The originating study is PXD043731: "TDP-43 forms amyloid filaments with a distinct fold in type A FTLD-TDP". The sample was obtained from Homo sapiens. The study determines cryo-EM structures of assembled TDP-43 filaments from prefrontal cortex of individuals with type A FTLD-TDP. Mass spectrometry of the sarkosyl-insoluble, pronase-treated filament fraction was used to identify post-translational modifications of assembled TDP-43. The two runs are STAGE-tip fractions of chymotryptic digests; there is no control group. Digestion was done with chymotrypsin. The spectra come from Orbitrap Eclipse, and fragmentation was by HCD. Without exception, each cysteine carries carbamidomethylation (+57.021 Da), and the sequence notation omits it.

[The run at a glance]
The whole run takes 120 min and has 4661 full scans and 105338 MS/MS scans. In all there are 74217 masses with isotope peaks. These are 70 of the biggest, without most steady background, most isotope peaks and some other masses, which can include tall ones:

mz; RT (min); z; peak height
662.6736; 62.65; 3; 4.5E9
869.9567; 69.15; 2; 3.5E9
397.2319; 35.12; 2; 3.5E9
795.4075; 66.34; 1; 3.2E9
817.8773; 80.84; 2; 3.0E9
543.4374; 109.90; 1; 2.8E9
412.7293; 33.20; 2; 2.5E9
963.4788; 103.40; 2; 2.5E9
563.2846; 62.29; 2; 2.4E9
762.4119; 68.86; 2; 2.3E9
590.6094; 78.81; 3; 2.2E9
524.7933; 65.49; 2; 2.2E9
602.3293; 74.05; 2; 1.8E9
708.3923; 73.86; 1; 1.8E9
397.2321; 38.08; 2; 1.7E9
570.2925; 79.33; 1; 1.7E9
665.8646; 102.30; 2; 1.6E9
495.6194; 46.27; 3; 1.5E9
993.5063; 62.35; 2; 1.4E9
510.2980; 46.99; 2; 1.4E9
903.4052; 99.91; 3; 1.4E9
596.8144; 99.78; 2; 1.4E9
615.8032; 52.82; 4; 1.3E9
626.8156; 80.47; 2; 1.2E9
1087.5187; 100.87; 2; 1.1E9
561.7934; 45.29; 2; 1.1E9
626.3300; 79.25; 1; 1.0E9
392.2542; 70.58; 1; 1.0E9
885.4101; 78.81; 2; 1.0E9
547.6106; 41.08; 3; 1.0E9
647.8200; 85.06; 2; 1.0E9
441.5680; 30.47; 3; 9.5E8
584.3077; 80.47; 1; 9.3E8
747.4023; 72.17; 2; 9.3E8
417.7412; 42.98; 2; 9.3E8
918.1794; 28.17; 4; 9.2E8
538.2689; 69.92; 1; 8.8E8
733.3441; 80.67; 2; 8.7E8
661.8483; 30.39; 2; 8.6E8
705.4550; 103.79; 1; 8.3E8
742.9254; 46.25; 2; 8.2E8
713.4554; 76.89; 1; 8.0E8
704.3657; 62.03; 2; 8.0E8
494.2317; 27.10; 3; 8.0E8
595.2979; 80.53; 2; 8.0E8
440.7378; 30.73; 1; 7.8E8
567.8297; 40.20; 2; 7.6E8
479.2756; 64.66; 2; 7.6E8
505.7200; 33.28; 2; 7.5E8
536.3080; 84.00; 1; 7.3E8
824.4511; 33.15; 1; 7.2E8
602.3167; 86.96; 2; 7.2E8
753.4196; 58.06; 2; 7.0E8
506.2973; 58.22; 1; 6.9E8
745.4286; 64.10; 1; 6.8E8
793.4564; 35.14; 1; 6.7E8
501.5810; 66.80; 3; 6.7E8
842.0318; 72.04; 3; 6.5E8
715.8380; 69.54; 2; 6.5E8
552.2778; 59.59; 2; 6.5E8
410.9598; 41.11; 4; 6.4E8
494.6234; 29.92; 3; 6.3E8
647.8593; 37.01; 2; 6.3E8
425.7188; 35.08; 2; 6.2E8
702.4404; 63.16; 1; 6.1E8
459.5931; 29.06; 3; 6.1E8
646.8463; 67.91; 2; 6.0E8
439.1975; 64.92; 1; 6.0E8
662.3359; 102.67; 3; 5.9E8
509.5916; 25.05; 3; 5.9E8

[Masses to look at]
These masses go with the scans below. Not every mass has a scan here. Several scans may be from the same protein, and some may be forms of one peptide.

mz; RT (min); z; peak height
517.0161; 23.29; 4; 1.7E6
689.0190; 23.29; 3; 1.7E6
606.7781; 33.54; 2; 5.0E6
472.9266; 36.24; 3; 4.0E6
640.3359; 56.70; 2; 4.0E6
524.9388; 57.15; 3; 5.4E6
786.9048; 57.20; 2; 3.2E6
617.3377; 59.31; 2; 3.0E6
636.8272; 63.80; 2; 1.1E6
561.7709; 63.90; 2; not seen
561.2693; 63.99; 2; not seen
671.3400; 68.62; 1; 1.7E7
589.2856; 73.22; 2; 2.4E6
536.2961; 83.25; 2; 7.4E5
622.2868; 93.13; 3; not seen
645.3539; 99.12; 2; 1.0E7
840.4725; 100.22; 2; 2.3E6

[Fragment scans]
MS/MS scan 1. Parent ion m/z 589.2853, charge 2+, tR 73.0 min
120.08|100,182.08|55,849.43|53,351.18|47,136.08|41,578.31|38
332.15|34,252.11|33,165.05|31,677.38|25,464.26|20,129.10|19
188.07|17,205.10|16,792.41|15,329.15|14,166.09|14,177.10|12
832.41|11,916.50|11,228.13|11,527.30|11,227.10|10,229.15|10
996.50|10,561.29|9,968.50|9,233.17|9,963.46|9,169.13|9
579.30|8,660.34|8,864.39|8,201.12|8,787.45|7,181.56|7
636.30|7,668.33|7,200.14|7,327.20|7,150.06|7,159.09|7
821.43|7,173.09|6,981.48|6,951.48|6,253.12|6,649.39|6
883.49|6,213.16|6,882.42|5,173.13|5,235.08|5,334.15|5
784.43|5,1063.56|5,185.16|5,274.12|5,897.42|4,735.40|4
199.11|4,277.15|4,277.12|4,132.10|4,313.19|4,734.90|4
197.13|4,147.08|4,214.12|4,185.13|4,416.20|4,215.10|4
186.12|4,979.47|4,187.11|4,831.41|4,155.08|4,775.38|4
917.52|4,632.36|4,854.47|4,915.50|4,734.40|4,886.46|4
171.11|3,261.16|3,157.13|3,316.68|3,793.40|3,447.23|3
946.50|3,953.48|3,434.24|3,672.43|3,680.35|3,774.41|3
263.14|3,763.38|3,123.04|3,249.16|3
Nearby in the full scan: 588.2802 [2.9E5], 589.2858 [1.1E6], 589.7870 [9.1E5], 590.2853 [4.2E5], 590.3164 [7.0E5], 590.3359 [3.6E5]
Match: NHVLNVDGFY [high, 99%]
From: Phosphatidylinositol-3-phosphatase SAC1 (SACM1L, Q9NTJ5)
Ion assignments: 120.08 [F immonium], 182.08 [y1], 849.43 [b8], 351.18 [b3], 136.08 [Y immonium], 578.31 [b5], 252.11 [b2], 677.38 [b6], 464.26 [b4], 205.10 [int. GF], 792.41 [b7], 329.15 [y2], 177.10 [int. GF-CO], 832.41 [b8-NH3], 228.13 [int. LN], 996.50 [b9], 561.29 [b5-NH3], 968.50 [a9], 660.34 [b6-NH3], 200.14 [int. LN-CO], 327.20 [int. VLN], 821.43 [a8], 213.16 [int. VL], 235.08 [b2-NH3], 334.15 [b3-NH3], 185.16 [int. VL-CO], 214.12 [int. NV], 215.10 [int. VD], 186.12 [int. NV-CO], 979.47 [b9-NH3], 187.11 [int. VD-CO], 831.41 [b8-H2O], 775.38 [b7-NH3]

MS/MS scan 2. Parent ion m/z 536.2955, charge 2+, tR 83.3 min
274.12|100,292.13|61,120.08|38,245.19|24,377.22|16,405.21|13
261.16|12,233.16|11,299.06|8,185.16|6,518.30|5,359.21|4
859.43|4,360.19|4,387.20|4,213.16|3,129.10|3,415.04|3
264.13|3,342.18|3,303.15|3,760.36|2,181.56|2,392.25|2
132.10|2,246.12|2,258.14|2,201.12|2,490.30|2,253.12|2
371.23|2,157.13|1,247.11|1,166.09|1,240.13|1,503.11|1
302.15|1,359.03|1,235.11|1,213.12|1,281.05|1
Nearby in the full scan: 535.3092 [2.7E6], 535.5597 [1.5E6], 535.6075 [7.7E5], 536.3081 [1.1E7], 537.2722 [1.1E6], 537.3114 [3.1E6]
Match: LVVGTDLAHF [fairly high, 90%]
From: Intraflagellar transport protein 140 homolog (IFT140, Q96RY7)
Ion assignments: 120.08 [F immonium], 185.16 [a2], 859.43 [y8], 213.16 [b2], 303.15 [y2], 760.36 [y7], 166.09 [y1]

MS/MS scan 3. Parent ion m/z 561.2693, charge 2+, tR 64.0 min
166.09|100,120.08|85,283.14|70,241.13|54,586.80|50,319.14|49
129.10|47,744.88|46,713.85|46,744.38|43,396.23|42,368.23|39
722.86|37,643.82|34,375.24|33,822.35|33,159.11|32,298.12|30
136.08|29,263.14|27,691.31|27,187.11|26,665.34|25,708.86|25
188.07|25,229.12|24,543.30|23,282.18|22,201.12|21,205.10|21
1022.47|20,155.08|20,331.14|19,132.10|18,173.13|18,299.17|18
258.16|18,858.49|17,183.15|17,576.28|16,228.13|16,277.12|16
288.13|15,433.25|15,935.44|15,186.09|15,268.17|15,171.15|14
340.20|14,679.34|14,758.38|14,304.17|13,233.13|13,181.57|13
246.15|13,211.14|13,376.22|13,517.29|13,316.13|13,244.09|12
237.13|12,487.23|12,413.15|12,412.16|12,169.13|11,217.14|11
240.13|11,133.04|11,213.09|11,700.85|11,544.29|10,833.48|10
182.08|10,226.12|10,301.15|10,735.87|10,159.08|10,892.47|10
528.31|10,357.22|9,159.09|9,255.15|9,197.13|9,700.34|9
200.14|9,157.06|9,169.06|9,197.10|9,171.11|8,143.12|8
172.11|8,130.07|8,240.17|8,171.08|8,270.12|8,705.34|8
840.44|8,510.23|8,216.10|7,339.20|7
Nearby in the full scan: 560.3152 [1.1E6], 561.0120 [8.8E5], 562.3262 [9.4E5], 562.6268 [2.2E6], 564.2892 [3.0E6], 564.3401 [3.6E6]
Match: VSLMDGTVHY [fairly high, 90%]
From: Intraflagellar transport protein 140 homolog (IFT140, Q96RY7)
Ion assignments: 319.14 [y2], 822.35 [y7], 159.11 [a2], 136.08 [Y immonium], 691.31 [y6], 187.11 [b2], 282.18 [b3-H2O], 1022.47 [y9], 576.28 [y5], 935.44 [y8], 182.08 [y1]

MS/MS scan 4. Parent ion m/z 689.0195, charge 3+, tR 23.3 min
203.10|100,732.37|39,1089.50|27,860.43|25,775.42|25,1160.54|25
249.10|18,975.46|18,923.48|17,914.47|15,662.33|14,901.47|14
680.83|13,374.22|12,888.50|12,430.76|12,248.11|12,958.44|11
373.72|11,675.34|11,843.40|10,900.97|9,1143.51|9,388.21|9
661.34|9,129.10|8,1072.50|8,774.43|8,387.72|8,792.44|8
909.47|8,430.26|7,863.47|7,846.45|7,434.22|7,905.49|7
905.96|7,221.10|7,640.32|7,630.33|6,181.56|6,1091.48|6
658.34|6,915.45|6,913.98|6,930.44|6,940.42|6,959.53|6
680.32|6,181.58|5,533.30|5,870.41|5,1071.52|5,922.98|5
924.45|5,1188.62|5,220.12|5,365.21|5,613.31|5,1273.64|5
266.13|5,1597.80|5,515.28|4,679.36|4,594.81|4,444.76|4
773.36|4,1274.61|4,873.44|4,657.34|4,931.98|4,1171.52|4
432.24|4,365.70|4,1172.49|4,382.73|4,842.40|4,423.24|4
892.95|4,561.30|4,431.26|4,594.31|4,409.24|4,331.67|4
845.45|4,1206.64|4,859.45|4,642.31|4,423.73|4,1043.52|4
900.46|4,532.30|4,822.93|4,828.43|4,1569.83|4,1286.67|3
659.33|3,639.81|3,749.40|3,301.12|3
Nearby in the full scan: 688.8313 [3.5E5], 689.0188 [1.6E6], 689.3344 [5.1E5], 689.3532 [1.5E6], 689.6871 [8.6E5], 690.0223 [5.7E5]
Match: QHGKVEIIANDQGNRTTPS [high, 99%]
From: Heat shock cognate 71 kDa protein (HSPA8, P11142) (or a close relative)
Ion assignments: 203.10 [y2], 732.37 [y7], 1089.50 [y10], 860.43 [y8], 775.42 [b7-NH3], 1160.54 [y11], 249.10 [b2-NH3], 975.46 [y9], 923.48 [b17-NH3++], 662.33 [b6-NH3], 888.50 [b8-NH3], 248.11 [b2-H2O], 958.44 [y9-NH3], 675.34 [y6], 843.40 [y8-NH3], 1143.51 [y11-NH3], 388.21 [b7-NH3++], 661.34 [b6-H2O], 774.43 [b7-H2O], 387.72 [b7-H2O++], 792.44 [b7], 434.22 [b4-NH3], 658.34 [b12-H2O++], 959.53 [b9-NH3], 922.98 [b17-H2O++], 1188.62 [b11-NH3], 266.13 [b2], 1597.80 [y15-NH3], 679.36 [b6], 594.81 [b11-NH3++], 657.34 [y6-H2O], 931.98 [b17++], 842.40 [y8-H2O], 561.30 [y5], 594.31 [b11-H2O++], 331.67 [b6-NH3++], 900.46 [y17++], 532.30 [b5-H2O], 301.12 [int. AND]

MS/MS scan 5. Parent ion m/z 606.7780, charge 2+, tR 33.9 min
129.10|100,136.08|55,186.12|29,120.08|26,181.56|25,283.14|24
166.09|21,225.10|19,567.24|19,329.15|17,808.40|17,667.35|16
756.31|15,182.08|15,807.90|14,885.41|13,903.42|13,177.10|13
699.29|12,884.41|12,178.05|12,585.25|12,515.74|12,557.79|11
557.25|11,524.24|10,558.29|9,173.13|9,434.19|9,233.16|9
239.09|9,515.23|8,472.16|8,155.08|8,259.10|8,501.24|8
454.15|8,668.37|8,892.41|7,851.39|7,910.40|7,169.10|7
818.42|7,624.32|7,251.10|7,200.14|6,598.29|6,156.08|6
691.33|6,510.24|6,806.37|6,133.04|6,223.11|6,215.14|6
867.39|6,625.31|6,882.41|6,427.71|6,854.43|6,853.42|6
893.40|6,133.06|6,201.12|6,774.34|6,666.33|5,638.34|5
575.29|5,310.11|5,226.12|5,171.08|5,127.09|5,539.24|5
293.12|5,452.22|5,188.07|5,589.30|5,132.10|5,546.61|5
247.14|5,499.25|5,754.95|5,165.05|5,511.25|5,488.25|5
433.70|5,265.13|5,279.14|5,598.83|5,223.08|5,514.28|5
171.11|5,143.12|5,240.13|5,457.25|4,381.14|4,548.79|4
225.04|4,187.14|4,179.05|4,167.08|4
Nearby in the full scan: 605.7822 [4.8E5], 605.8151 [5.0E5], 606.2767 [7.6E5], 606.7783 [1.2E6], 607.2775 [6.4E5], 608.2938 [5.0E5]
Match: HSCSINGKYF [high, 99%]
From: Phosphatidylinositol-3-phosphatase SAC1 (SACM1L, Q9NTJ5)
Ion assignments: 136.08 [Y immonium], 120.08 [F immonium], 166.09 [y1], 225.10 [b2], 567.24 [b5-H2O], 329.15 [y2], 756.31 [b7], 885.41 [b8 isotope], 699.29 [b6], 884.41 [b8], 585.25 [b5], 557.25 [a5], 524.24 [b9++], 434.19 [b8-NH3++], 515.23 [b9-H2O++], 472.16 [b4], 454.15 [b4-H2O], 133.04 [C(cam) immonium], 867.39 [b8-NH3], 433.70 [b8-H2O++], 457.25 [y3]

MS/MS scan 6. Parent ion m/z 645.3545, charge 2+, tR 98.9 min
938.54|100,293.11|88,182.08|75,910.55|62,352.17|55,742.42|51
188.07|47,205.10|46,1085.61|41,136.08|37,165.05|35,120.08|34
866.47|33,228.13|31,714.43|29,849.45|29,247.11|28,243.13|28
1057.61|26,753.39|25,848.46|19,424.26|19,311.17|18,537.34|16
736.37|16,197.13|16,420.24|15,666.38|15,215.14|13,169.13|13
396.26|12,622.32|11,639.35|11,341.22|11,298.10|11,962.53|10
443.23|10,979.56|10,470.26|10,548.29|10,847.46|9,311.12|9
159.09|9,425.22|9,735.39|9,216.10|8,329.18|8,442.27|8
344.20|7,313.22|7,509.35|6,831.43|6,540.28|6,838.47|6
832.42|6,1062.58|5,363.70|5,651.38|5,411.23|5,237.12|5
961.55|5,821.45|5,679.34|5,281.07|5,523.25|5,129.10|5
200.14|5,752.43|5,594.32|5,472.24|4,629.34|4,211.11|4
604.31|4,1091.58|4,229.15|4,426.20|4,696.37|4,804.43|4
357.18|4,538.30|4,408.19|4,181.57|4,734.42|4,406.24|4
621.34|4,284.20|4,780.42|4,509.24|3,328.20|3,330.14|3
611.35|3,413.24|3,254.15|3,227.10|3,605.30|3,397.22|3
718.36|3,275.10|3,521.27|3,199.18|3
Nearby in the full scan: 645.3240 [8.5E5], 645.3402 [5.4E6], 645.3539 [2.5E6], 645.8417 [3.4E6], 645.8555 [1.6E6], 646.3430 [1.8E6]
Match: VQTRGSIPVFW [high, 99%]
From: Phosphatidylinositol-3-phosphatase SAC1 (SACM1L, Q9NTJ5)
Ion assignments: 938.54 [b9], 910.55 [a9], 352.17 [y2], 742.42 [b7], 205.10 [y1], 1085.61 [b10], 120.08 [F immonium], 228.13 [b2], 714.43 [a7], 1057.61 [a10], 311.17 [b3-H2O], 420.24 [b8++], 548.29 [y4], 159.09 [W immonium], 329.18 [b3], 344.20 [int. PVF], 1062.58 [y9], 411.23 [b8-H2O++], 200.14 [a2], 629.34 [b6], 211.11 [b2-NH3]

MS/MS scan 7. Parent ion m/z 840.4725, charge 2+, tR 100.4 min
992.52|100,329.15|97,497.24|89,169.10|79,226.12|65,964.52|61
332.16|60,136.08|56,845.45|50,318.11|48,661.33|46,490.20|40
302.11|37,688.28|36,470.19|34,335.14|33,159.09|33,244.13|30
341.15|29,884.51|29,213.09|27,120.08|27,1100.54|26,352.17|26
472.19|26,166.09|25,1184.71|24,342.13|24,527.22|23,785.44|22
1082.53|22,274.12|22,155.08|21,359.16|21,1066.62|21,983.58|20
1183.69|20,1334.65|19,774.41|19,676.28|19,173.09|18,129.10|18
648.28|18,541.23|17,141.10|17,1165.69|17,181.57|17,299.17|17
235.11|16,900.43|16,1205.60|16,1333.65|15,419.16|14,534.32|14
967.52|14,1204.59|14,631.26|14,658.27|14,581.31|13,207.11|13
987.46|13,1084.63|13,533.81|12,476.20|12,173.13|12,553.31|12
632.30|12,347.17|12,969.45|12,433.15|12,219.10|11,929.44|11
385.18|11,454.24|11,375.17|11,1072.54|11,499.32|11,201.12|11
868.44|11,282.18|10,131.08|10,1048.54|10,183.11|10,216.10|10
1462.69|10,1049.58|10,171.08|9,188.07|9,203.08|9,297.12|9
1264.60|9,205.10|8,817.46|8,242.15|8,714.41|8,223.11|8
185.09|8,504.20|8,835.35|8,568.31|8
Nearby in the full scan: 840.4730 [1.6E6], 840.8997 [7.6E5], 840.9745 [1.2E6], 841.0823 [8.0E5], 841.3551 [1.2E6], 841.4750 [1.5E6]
Match: LGKTVTNAVVTVPAYF [high, 99%]
From: Heat shock cognate 71 kDa protein (HSPA8, P11142)
Ion assignments: 329.15 [y2], 497.24 [y4], 332.16 [int. PAY], 136.08 [Y immonium], 884.51 [b9], 120.08 [F immonium], 166.09 [y1], 1184.71 [b12 isotope], 785.44 [b8], 1066.62 [b11-H2O], 983.58 [b10], 1183.69 [b12], 1165.69 [b12-H2O], 534.32 [b11-H2O++ isotope], 1084.63 [b11], 533.81 [b11-H2O++], 499.32 [b5], 282.18 [b3-NH3], 714.41 [b7]

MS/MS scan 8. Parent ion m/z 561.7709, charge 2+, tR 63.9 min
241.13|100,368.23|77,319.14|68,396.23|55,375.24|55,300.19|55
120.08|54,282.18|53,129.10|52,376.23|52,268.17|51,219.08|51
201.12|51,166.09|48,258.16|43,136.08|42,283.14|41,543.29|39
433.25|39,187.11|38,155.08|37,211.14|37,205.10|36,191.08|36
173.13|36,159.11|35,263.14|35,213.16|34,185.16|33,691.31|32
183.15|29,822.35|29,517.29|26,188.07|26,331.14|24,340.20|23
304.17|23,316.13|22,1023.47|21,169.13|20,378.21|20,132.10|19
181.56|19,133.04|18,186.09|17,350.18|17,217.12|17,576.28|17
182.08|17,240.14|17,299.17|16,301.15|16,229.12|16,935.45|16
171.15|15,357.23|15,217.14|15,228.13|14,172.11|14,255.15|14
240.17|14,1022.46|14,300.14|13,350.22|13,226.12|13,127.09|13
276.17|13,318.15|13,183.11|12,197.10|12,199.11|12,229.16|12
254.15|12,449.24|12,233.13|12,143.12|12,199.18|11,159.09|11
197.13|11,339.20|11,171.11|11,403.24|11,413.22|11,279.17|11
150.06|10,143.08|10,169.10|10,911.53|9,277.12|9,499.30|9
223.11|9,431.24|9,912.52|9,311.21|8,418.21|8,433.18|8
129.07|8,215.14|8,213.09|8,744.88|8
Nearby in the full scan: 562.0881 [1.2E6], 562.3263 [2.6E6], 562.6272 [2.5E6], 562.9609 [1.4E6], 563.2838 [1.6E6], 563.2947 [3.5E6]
Match: VSLMDGTVHY with an M+1 precursor [high, 99%]
From: Intraflagellar transport protein 140 homolog (IFT140, Q96RY7)
Ion assignments: 319.14 [y2], 300.19 [b3], 282.18 [b3-H2O], 136.08 [Y immonium], 187.11 [b2], 159.11 [a2], 691.31 [y6], 822.35 [y7], 1023.47 [y9 isotope], 576.28 [y5], 182.08 [y1], 935.45 [y8], 1022.46 [y9], 403.24 [a4], 413.22 [b4-H2O], 169.10 [b2-H2O], 431.24 [b4], 418.21 [y3]

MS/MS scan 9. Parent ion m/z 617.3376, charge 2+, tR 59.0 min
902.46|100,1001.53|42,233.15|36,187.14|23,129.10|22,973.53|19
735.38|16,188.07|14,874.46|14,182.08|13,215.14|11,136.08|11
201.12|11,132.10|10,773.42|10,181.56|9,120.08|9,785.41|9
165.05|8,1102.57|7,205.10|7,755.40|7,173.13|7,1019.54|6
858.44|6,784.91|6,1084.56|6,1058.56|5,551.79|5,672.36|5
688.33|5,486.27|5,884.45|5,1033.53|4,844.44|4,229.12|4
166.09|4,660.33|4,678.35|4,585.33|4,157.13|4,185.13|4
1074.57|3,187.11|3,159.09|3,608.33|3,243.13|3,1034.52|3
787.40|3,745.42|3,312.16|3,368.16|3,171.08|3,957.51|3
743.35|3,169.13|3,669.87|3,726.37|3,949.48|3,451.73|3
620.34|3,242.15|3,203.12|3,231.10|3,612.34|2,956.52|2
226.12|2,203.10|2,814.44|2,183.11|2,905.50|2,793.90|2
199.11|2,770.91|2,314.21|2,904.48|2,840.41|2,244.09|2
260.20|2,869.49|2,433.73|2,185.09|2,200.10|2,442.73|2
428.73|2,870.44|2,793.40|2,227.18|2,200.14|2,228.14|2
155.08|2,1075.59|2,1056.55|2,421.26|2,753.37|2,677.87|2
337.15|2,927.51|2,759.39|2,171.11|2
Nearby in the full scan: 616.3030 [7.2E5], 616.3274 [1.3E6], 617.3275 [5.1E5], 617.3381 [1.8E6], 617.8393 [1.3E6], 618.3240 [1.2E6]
Match: TIDRVSTEVTL [high, 99%]
From: Phosphatidylinositol-3-phosphatase SAC1 (SACM1L, Q9NTJ5)
Ion assignments: 902.46 [b8], 1001.53 [b9], 233.15 [y2], 187.14 [a2], 973.53 [a9], 874.46 [a8], 215.14 [b2], 201.12 [int. VT], 132.10 [y1], 773.42 [b7], 1102.57 [b10], 755.40 [b7-H2O], 173.13 [int. VT-CO], 1019.54 [y9], 1084.56 [b10-H2O], 551.79 [b10++], 672.36 [b6], 486.27 [b4], 884.45 [b8-H2O], 229.12 [int. ID], 585.33 [b5], 187.11 [int. VS], 608.33 [parent-H2O++], 745.42 [a7], 312.16 [b3-H2O], 451.73 [b8++], 231.10 [int. TE], 203.10 [int. TE-CO], 183.11 [int. VT-H2O], 314.21 [y3-H2O], 442.73 [b8-H2O++]

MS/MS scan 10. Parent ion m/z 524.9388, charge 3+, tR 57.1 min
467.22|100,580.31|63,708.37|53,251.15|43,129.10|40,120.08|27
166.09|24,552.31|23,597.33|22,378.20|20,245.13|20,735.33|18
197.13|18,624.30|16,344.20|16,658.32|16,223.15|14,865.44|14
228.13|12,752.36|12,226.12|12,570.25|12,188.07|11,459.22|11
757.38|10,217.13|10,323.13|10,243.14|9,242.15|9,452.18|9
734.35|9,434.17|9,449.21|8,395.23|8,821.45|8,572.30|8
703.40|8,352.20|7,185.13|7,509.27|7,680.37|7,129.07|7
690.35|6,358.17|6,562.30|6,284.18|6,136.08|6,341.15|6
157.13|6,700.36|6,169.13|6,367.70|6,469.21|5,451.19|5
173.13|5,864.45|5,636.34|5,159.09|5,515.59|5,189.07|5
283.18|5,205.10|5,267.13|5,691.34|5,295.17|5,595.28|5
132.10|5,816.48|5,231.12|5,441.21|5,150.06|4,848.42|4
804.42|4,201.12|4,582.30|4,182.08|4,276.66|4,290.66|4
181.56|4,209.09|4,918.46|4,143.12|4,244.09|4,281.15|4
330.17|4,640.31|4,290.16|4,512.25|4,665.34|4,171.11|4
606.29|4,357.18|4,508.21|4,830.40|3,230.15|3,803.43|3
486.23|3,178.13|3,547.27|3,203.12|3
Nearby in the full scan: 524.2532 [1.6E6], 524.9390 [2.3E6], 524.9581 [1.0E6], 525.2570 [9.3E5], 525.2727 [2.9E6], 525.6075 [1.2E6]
Match: HLTDIQLQDNKTF [high, 99%]
From: Phosphatidylinositol-3-phosphatase SAC1 (SACM1L, Q9NTJ5)
Ion assignments: 467.22 [b4], 580.31 [b5], 708.37 [b6], 251.15 [b2], 120.08 [F immonium], 166.09 [y1], 552.31 [a5], 378.20 [y3-NH3], 735.33 [y6-NH3], 624.30 [y5], 344.20 [int. NKT], 223.15 [a2], 865.44 [y7], 752.36 [y6], 459.22 [int. DNKT], 243.14 [int. NK], 242.15 [int. IQ], 734.35 [y6-H2O], 449.21 [b4-H2O], 395.23 [y3], 821.45 [b7], 352.20 [b3], 509.27 [y4], 680.37 [a6], 690.35 [b6-H2O], 358.17 [int. DNK], 562.30 [b5-H2O], 267.13 [y2], 691.34 [b6-NH3], 848.42 [y7-NH3], 804.42 [b7-NH3], 290.66 [b5++], 244.09 [int. QD], 330.17 [int. LTD], 606.29 [y5-H2O], 357.18 [int. DIQ], 230.15 [int. KT], 803.43 [b7-H2O], 486.23 [int. QDNK]

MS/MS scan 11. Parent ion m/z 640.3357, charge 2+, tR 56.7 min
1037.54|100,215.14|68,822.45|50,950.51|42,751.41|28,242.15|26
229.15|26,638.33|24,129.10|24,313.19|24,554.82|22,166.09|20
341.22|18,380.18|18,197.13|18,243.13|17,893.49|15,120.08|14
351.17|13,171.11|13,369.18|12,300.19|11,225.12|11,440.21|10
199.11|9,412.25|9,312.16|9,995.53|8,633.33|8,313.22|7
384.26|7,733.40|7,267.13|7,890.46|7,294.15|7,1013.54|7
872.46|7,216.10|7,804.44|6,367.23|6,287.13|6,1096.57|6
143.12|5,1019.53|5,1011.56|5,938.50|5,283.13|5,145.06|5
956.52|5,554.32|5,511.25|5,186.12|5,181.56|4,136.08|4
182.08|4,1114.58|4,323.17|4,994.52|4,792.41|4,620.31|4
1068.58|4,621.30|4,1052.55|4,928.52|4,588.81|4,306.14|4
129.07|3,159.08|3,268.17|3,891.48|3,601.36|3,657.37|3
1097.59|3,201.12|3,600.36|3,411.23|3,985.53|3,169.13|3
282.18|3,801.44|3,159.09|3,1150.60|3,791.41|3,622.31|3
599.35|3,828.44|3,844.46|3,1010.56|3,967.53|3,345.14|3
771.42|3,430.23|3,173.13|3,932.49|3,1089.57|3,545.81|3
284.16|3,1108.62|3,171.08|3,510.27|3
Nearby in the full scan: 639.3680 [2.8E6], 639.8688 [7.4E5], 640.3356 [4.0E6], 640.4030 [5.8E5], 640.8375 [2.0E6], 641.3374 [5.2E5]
Match: ELSGAAIRSAGTF [high, 99%]
From: Intraflagellar transport protein 140 homolog (IFT140, Q96RY7)
Ion assignments: 1037.54 [y11], 215.14 [a2], 822.45 [y8], 950.51 [y10], 751.41 [y7], 638.33 [y6], 313.19 [int. GAAI], 166.09 [y1], 243.13 [b2], 893.49 [y9], 120.08 [F immonium], 369.18 [b4-H2O], 225.12 [b2-H2O], 440.21 [b5-H2O], 312.16 [b3-H2O], 995.53 [b11-H2O], 733.40 [y7-H2O], 267.13 [y2], 1013.54 [b11], 216.10 [int. SGA], 804.44 [y8-H2O], 287.13 [int. SGAA], 1096.57 [b12-H2O], 1019.53 [y11-H2O], 938.50 [b10-H2O], 145.06 [int. SG], 956.52 [b10], 511.25 [b6-H2O], 1114.58 [b12], 620.31 [y6-H2O], 621.30 [y6-NH3], 928.52 [a10], 306.14 [y3-H2O], 129.07 [int. GA], 159.08 [int. SA], 201.12 [int. LS], 173.13 [int. LS-CO], 932.49 [y10-H2O], 510.27 [y11-H2O++]

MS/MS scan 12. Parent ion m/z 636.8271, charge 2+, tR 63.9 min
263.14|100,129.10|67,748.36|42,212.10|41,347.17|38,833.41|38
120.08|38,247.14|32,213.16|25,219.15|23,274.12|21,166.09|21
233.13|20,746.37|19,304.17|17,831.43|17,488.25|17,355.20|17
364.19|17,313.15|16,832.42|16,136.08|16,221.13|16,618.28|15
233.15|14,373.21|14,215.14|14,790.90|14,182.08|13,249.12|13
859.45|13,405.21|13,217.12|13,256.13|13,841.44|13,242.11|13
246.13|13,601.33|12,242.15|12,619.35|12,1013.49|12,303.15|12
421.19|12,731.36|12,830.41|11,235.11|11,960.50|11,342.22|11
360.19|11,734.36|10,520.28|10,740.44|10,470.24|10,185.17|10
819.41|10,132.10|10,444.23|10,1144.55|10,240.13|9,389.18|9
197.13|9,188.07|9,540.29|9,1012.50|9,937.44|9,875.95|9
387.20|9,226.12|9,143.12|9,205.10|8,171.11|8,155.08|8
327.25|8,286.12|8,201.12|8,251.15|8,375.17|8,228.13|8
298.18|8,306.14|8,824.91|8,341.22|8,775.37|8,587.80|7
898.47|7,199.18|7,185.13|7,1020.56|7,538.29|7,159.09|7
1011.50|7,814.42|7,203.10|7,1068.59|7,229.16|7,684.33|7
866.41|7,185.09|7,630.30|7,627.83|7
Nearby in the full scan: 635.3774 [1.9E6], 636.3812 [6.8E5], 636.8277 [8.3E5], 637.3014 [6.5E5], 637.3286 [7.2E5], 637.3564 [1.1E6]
Match: KSGDTEKITFF [fairly high, 90%]
From: Intraflagellar transport protein 140 homolog (IFT140, Q96RY7)
Ion assignments: 120.08 [F immonium], 166.09 [y1], 746.37 [b7], 313.15 [y2], 618.28 [b6], 859.45 [b8], 256.13 [b3-NH3], 841.44 [b8-H2O], 960.50 [b9], 1144.55 [y10], 627.83 [parent-H2O++]

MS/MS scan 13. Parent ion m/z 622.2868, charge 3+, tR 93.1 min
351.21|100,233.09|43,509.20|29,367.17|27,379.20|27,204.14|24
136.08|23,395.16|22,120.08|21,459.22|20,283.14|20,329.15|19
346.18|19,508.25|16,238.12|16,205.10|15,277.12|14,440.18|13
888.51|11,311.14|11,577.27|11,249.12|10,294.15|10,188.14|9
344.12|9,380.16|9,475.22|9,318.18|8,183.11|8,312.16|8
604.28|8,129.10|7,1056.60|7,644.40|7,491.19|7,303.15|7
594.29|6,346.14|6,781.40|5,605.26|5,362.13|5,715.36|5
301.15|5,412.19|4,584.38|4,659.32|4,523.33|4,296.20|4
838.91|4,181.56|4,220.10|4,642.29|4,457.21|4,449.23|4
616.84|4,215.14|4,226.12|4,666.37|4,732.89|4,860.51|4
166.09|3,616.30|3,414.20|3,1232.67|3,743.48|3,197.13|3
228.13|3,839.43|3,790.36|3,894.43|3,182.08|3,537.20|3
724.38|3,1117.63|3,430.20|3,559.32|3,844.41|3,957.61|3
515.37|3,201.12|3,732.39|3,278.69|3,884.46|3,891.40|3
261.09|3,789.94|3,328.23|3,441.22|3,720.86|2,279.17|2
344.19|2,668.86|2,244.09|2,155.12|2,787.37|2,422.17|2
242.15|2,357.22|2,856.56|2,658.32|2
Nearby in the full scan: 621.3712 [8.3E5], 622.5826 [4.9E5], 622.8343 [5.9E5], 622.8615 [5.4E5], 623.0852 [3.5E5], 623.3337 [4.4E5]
Match: CMKPVVEETMQDIHF with an M+1 precursor [fairly high, 90%]
From: Antiviral innate immune response effector IFIT1 (IFIT1, P09914)
Ion assignments: 120.08 [F immonium], 303.15 [y2], 715.36 [b6], 659.32 [y5], 642.29 [y5-NH3], 166.09 [y1], 616.30 [b5], 790.36 [y6], 844.41 [b7], 891.40 [y7]

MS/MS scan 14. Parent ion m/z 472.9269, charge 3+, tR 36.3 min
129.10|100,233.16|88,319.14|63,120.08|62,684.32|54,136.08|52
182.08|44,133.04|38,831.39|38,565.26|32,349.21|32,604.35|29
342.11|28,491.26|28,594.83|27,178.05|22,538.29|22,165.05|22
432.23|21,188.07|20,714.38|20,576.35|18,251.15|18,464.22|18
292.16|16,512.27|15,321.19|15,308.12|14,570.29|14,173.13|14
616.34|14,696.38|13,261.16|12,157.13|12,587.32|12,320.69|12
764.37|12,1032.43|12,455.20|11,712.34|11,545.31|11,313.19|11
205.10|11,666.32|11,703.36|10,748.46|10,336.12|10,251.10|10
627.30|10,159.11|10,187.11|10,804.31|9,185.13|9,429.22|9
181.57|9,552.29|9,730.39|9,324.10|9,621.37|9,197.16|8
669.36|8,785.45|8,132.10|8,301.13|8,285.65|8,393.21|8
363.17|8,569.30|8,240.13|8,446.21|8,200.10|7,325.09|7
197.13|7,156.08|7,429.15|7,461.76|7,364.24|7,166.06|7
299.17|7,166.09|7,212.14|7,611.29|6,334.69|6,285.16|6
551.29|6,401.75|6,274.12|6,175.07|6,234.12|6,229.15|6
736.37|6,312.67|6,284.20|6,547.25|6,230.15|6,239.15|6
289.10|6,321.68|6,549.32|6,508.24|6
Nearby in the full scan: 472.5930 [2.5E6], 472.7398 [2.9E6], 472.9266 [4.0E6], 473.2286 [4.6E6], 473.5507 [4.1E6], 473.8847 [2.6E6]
Match: QKKSDVNAIIHY with an M+1 precursor [high, 99%]
From: Antiviral innate immune response effector IFIT1 (IFIT1, P09914)
Ion assignments: 319.14 [y2], 120.08 [b2-H2O++], 136.08 [Y immonium], 182.08 [y1], 432.23 [y3], 570.29 [b5-NH3], 616.34 [y5], 587.32 [b5], 545.31 [y4], 730.39 [y6], 669.36 [b6-NH3], 301.13 [y2-H2O], 285.65 [b5-NH3++], 569.30 [b5-H2O], 240.13 [b2-NH3], 364.24 [int. IIH], 299.17 [int. NAI], 334.69 [b6-H2O++], 285.16 [b5-H2O++], 239.15 [b2-H2O], 549.32 [b10++]

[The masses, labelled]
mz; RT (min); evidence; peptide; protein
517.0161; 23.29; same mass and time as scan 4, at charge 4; QHGKVEIIANDQGNRTTPS; HSPA8 (or a close relative)
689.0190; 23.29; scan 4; QHGKVEIIANDQGNRTTPS; HSPA8 (or a close relative)
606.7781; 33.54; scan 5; HSCSINGKYF; SACM1L
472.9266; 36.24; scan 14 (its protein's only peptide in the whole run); QKKSDVNAIIHY with an M+1 precursor; IFIT1 (rests on one peptide)
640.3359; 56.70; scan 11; ELSGAAIRSAGTF; IFT140
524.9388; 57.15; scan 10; HLTDIQLQDNKTF; SACM1L
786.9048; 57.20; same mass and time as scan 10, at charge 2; HLTDIQLQDNKTF; SACM1L
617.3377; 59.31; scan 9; TIDRVSTEVTL; SACM1L
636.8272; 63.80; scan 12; KSGDTEKITFF; IFT140
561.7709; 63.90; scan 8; VSLMDGTVHY with an M+1 precursor; IFT140
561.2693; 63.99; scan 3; VSLMDGTVHY; IFT140
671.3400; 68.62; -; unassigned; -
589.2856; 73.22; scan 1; NHVLNVDGFY; SACM1L
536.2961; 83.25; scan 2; LVVGTDLAHF; IFT140
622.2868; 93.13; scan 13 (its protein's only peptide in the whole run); CMKPVVEETMQDIHF with an M+1 precursor; IFIT1 (rests on one peptide)
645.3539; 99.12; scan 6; VQTRGSIPVFW; SACM1L
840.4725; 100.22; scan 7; LGKTVTNAVVTVPAYF; HSPA8

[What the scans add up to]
- Scans 1, 5, 6, 9 and 10: 5 peptides of Phosphatidylinositol-3-phosphatase SAC1 (SACM1L, Q9NTJ5). These scans cover residues 32-42, 106-118, 123-132, 197-206 and 254-264 of its 587 residues.
- Scans 2, 3, 8, 11 and 12: 4 peptides of Intraflagellar transport protein 140 homolog (IFT140, Q96RY7). These scans cover residues 207-216, 468-480, 534-543 and 1227-1237 of its 1462 residues.
- Scans 4 and 7: 2 peptides of Heat shock cognate 71 kDa protein (HSPA8, P11142). These scans cover residues 22-40 and 135-150 of its 646 residues. 1 of the peptides could also come from a close relative.
- Scans 13 and 14: 2 peptides of Antiviral innate immune response effector IFIT1 (IFIT1, P09914). These scans cover residues 368-382 and 391-402 of its 478 residues.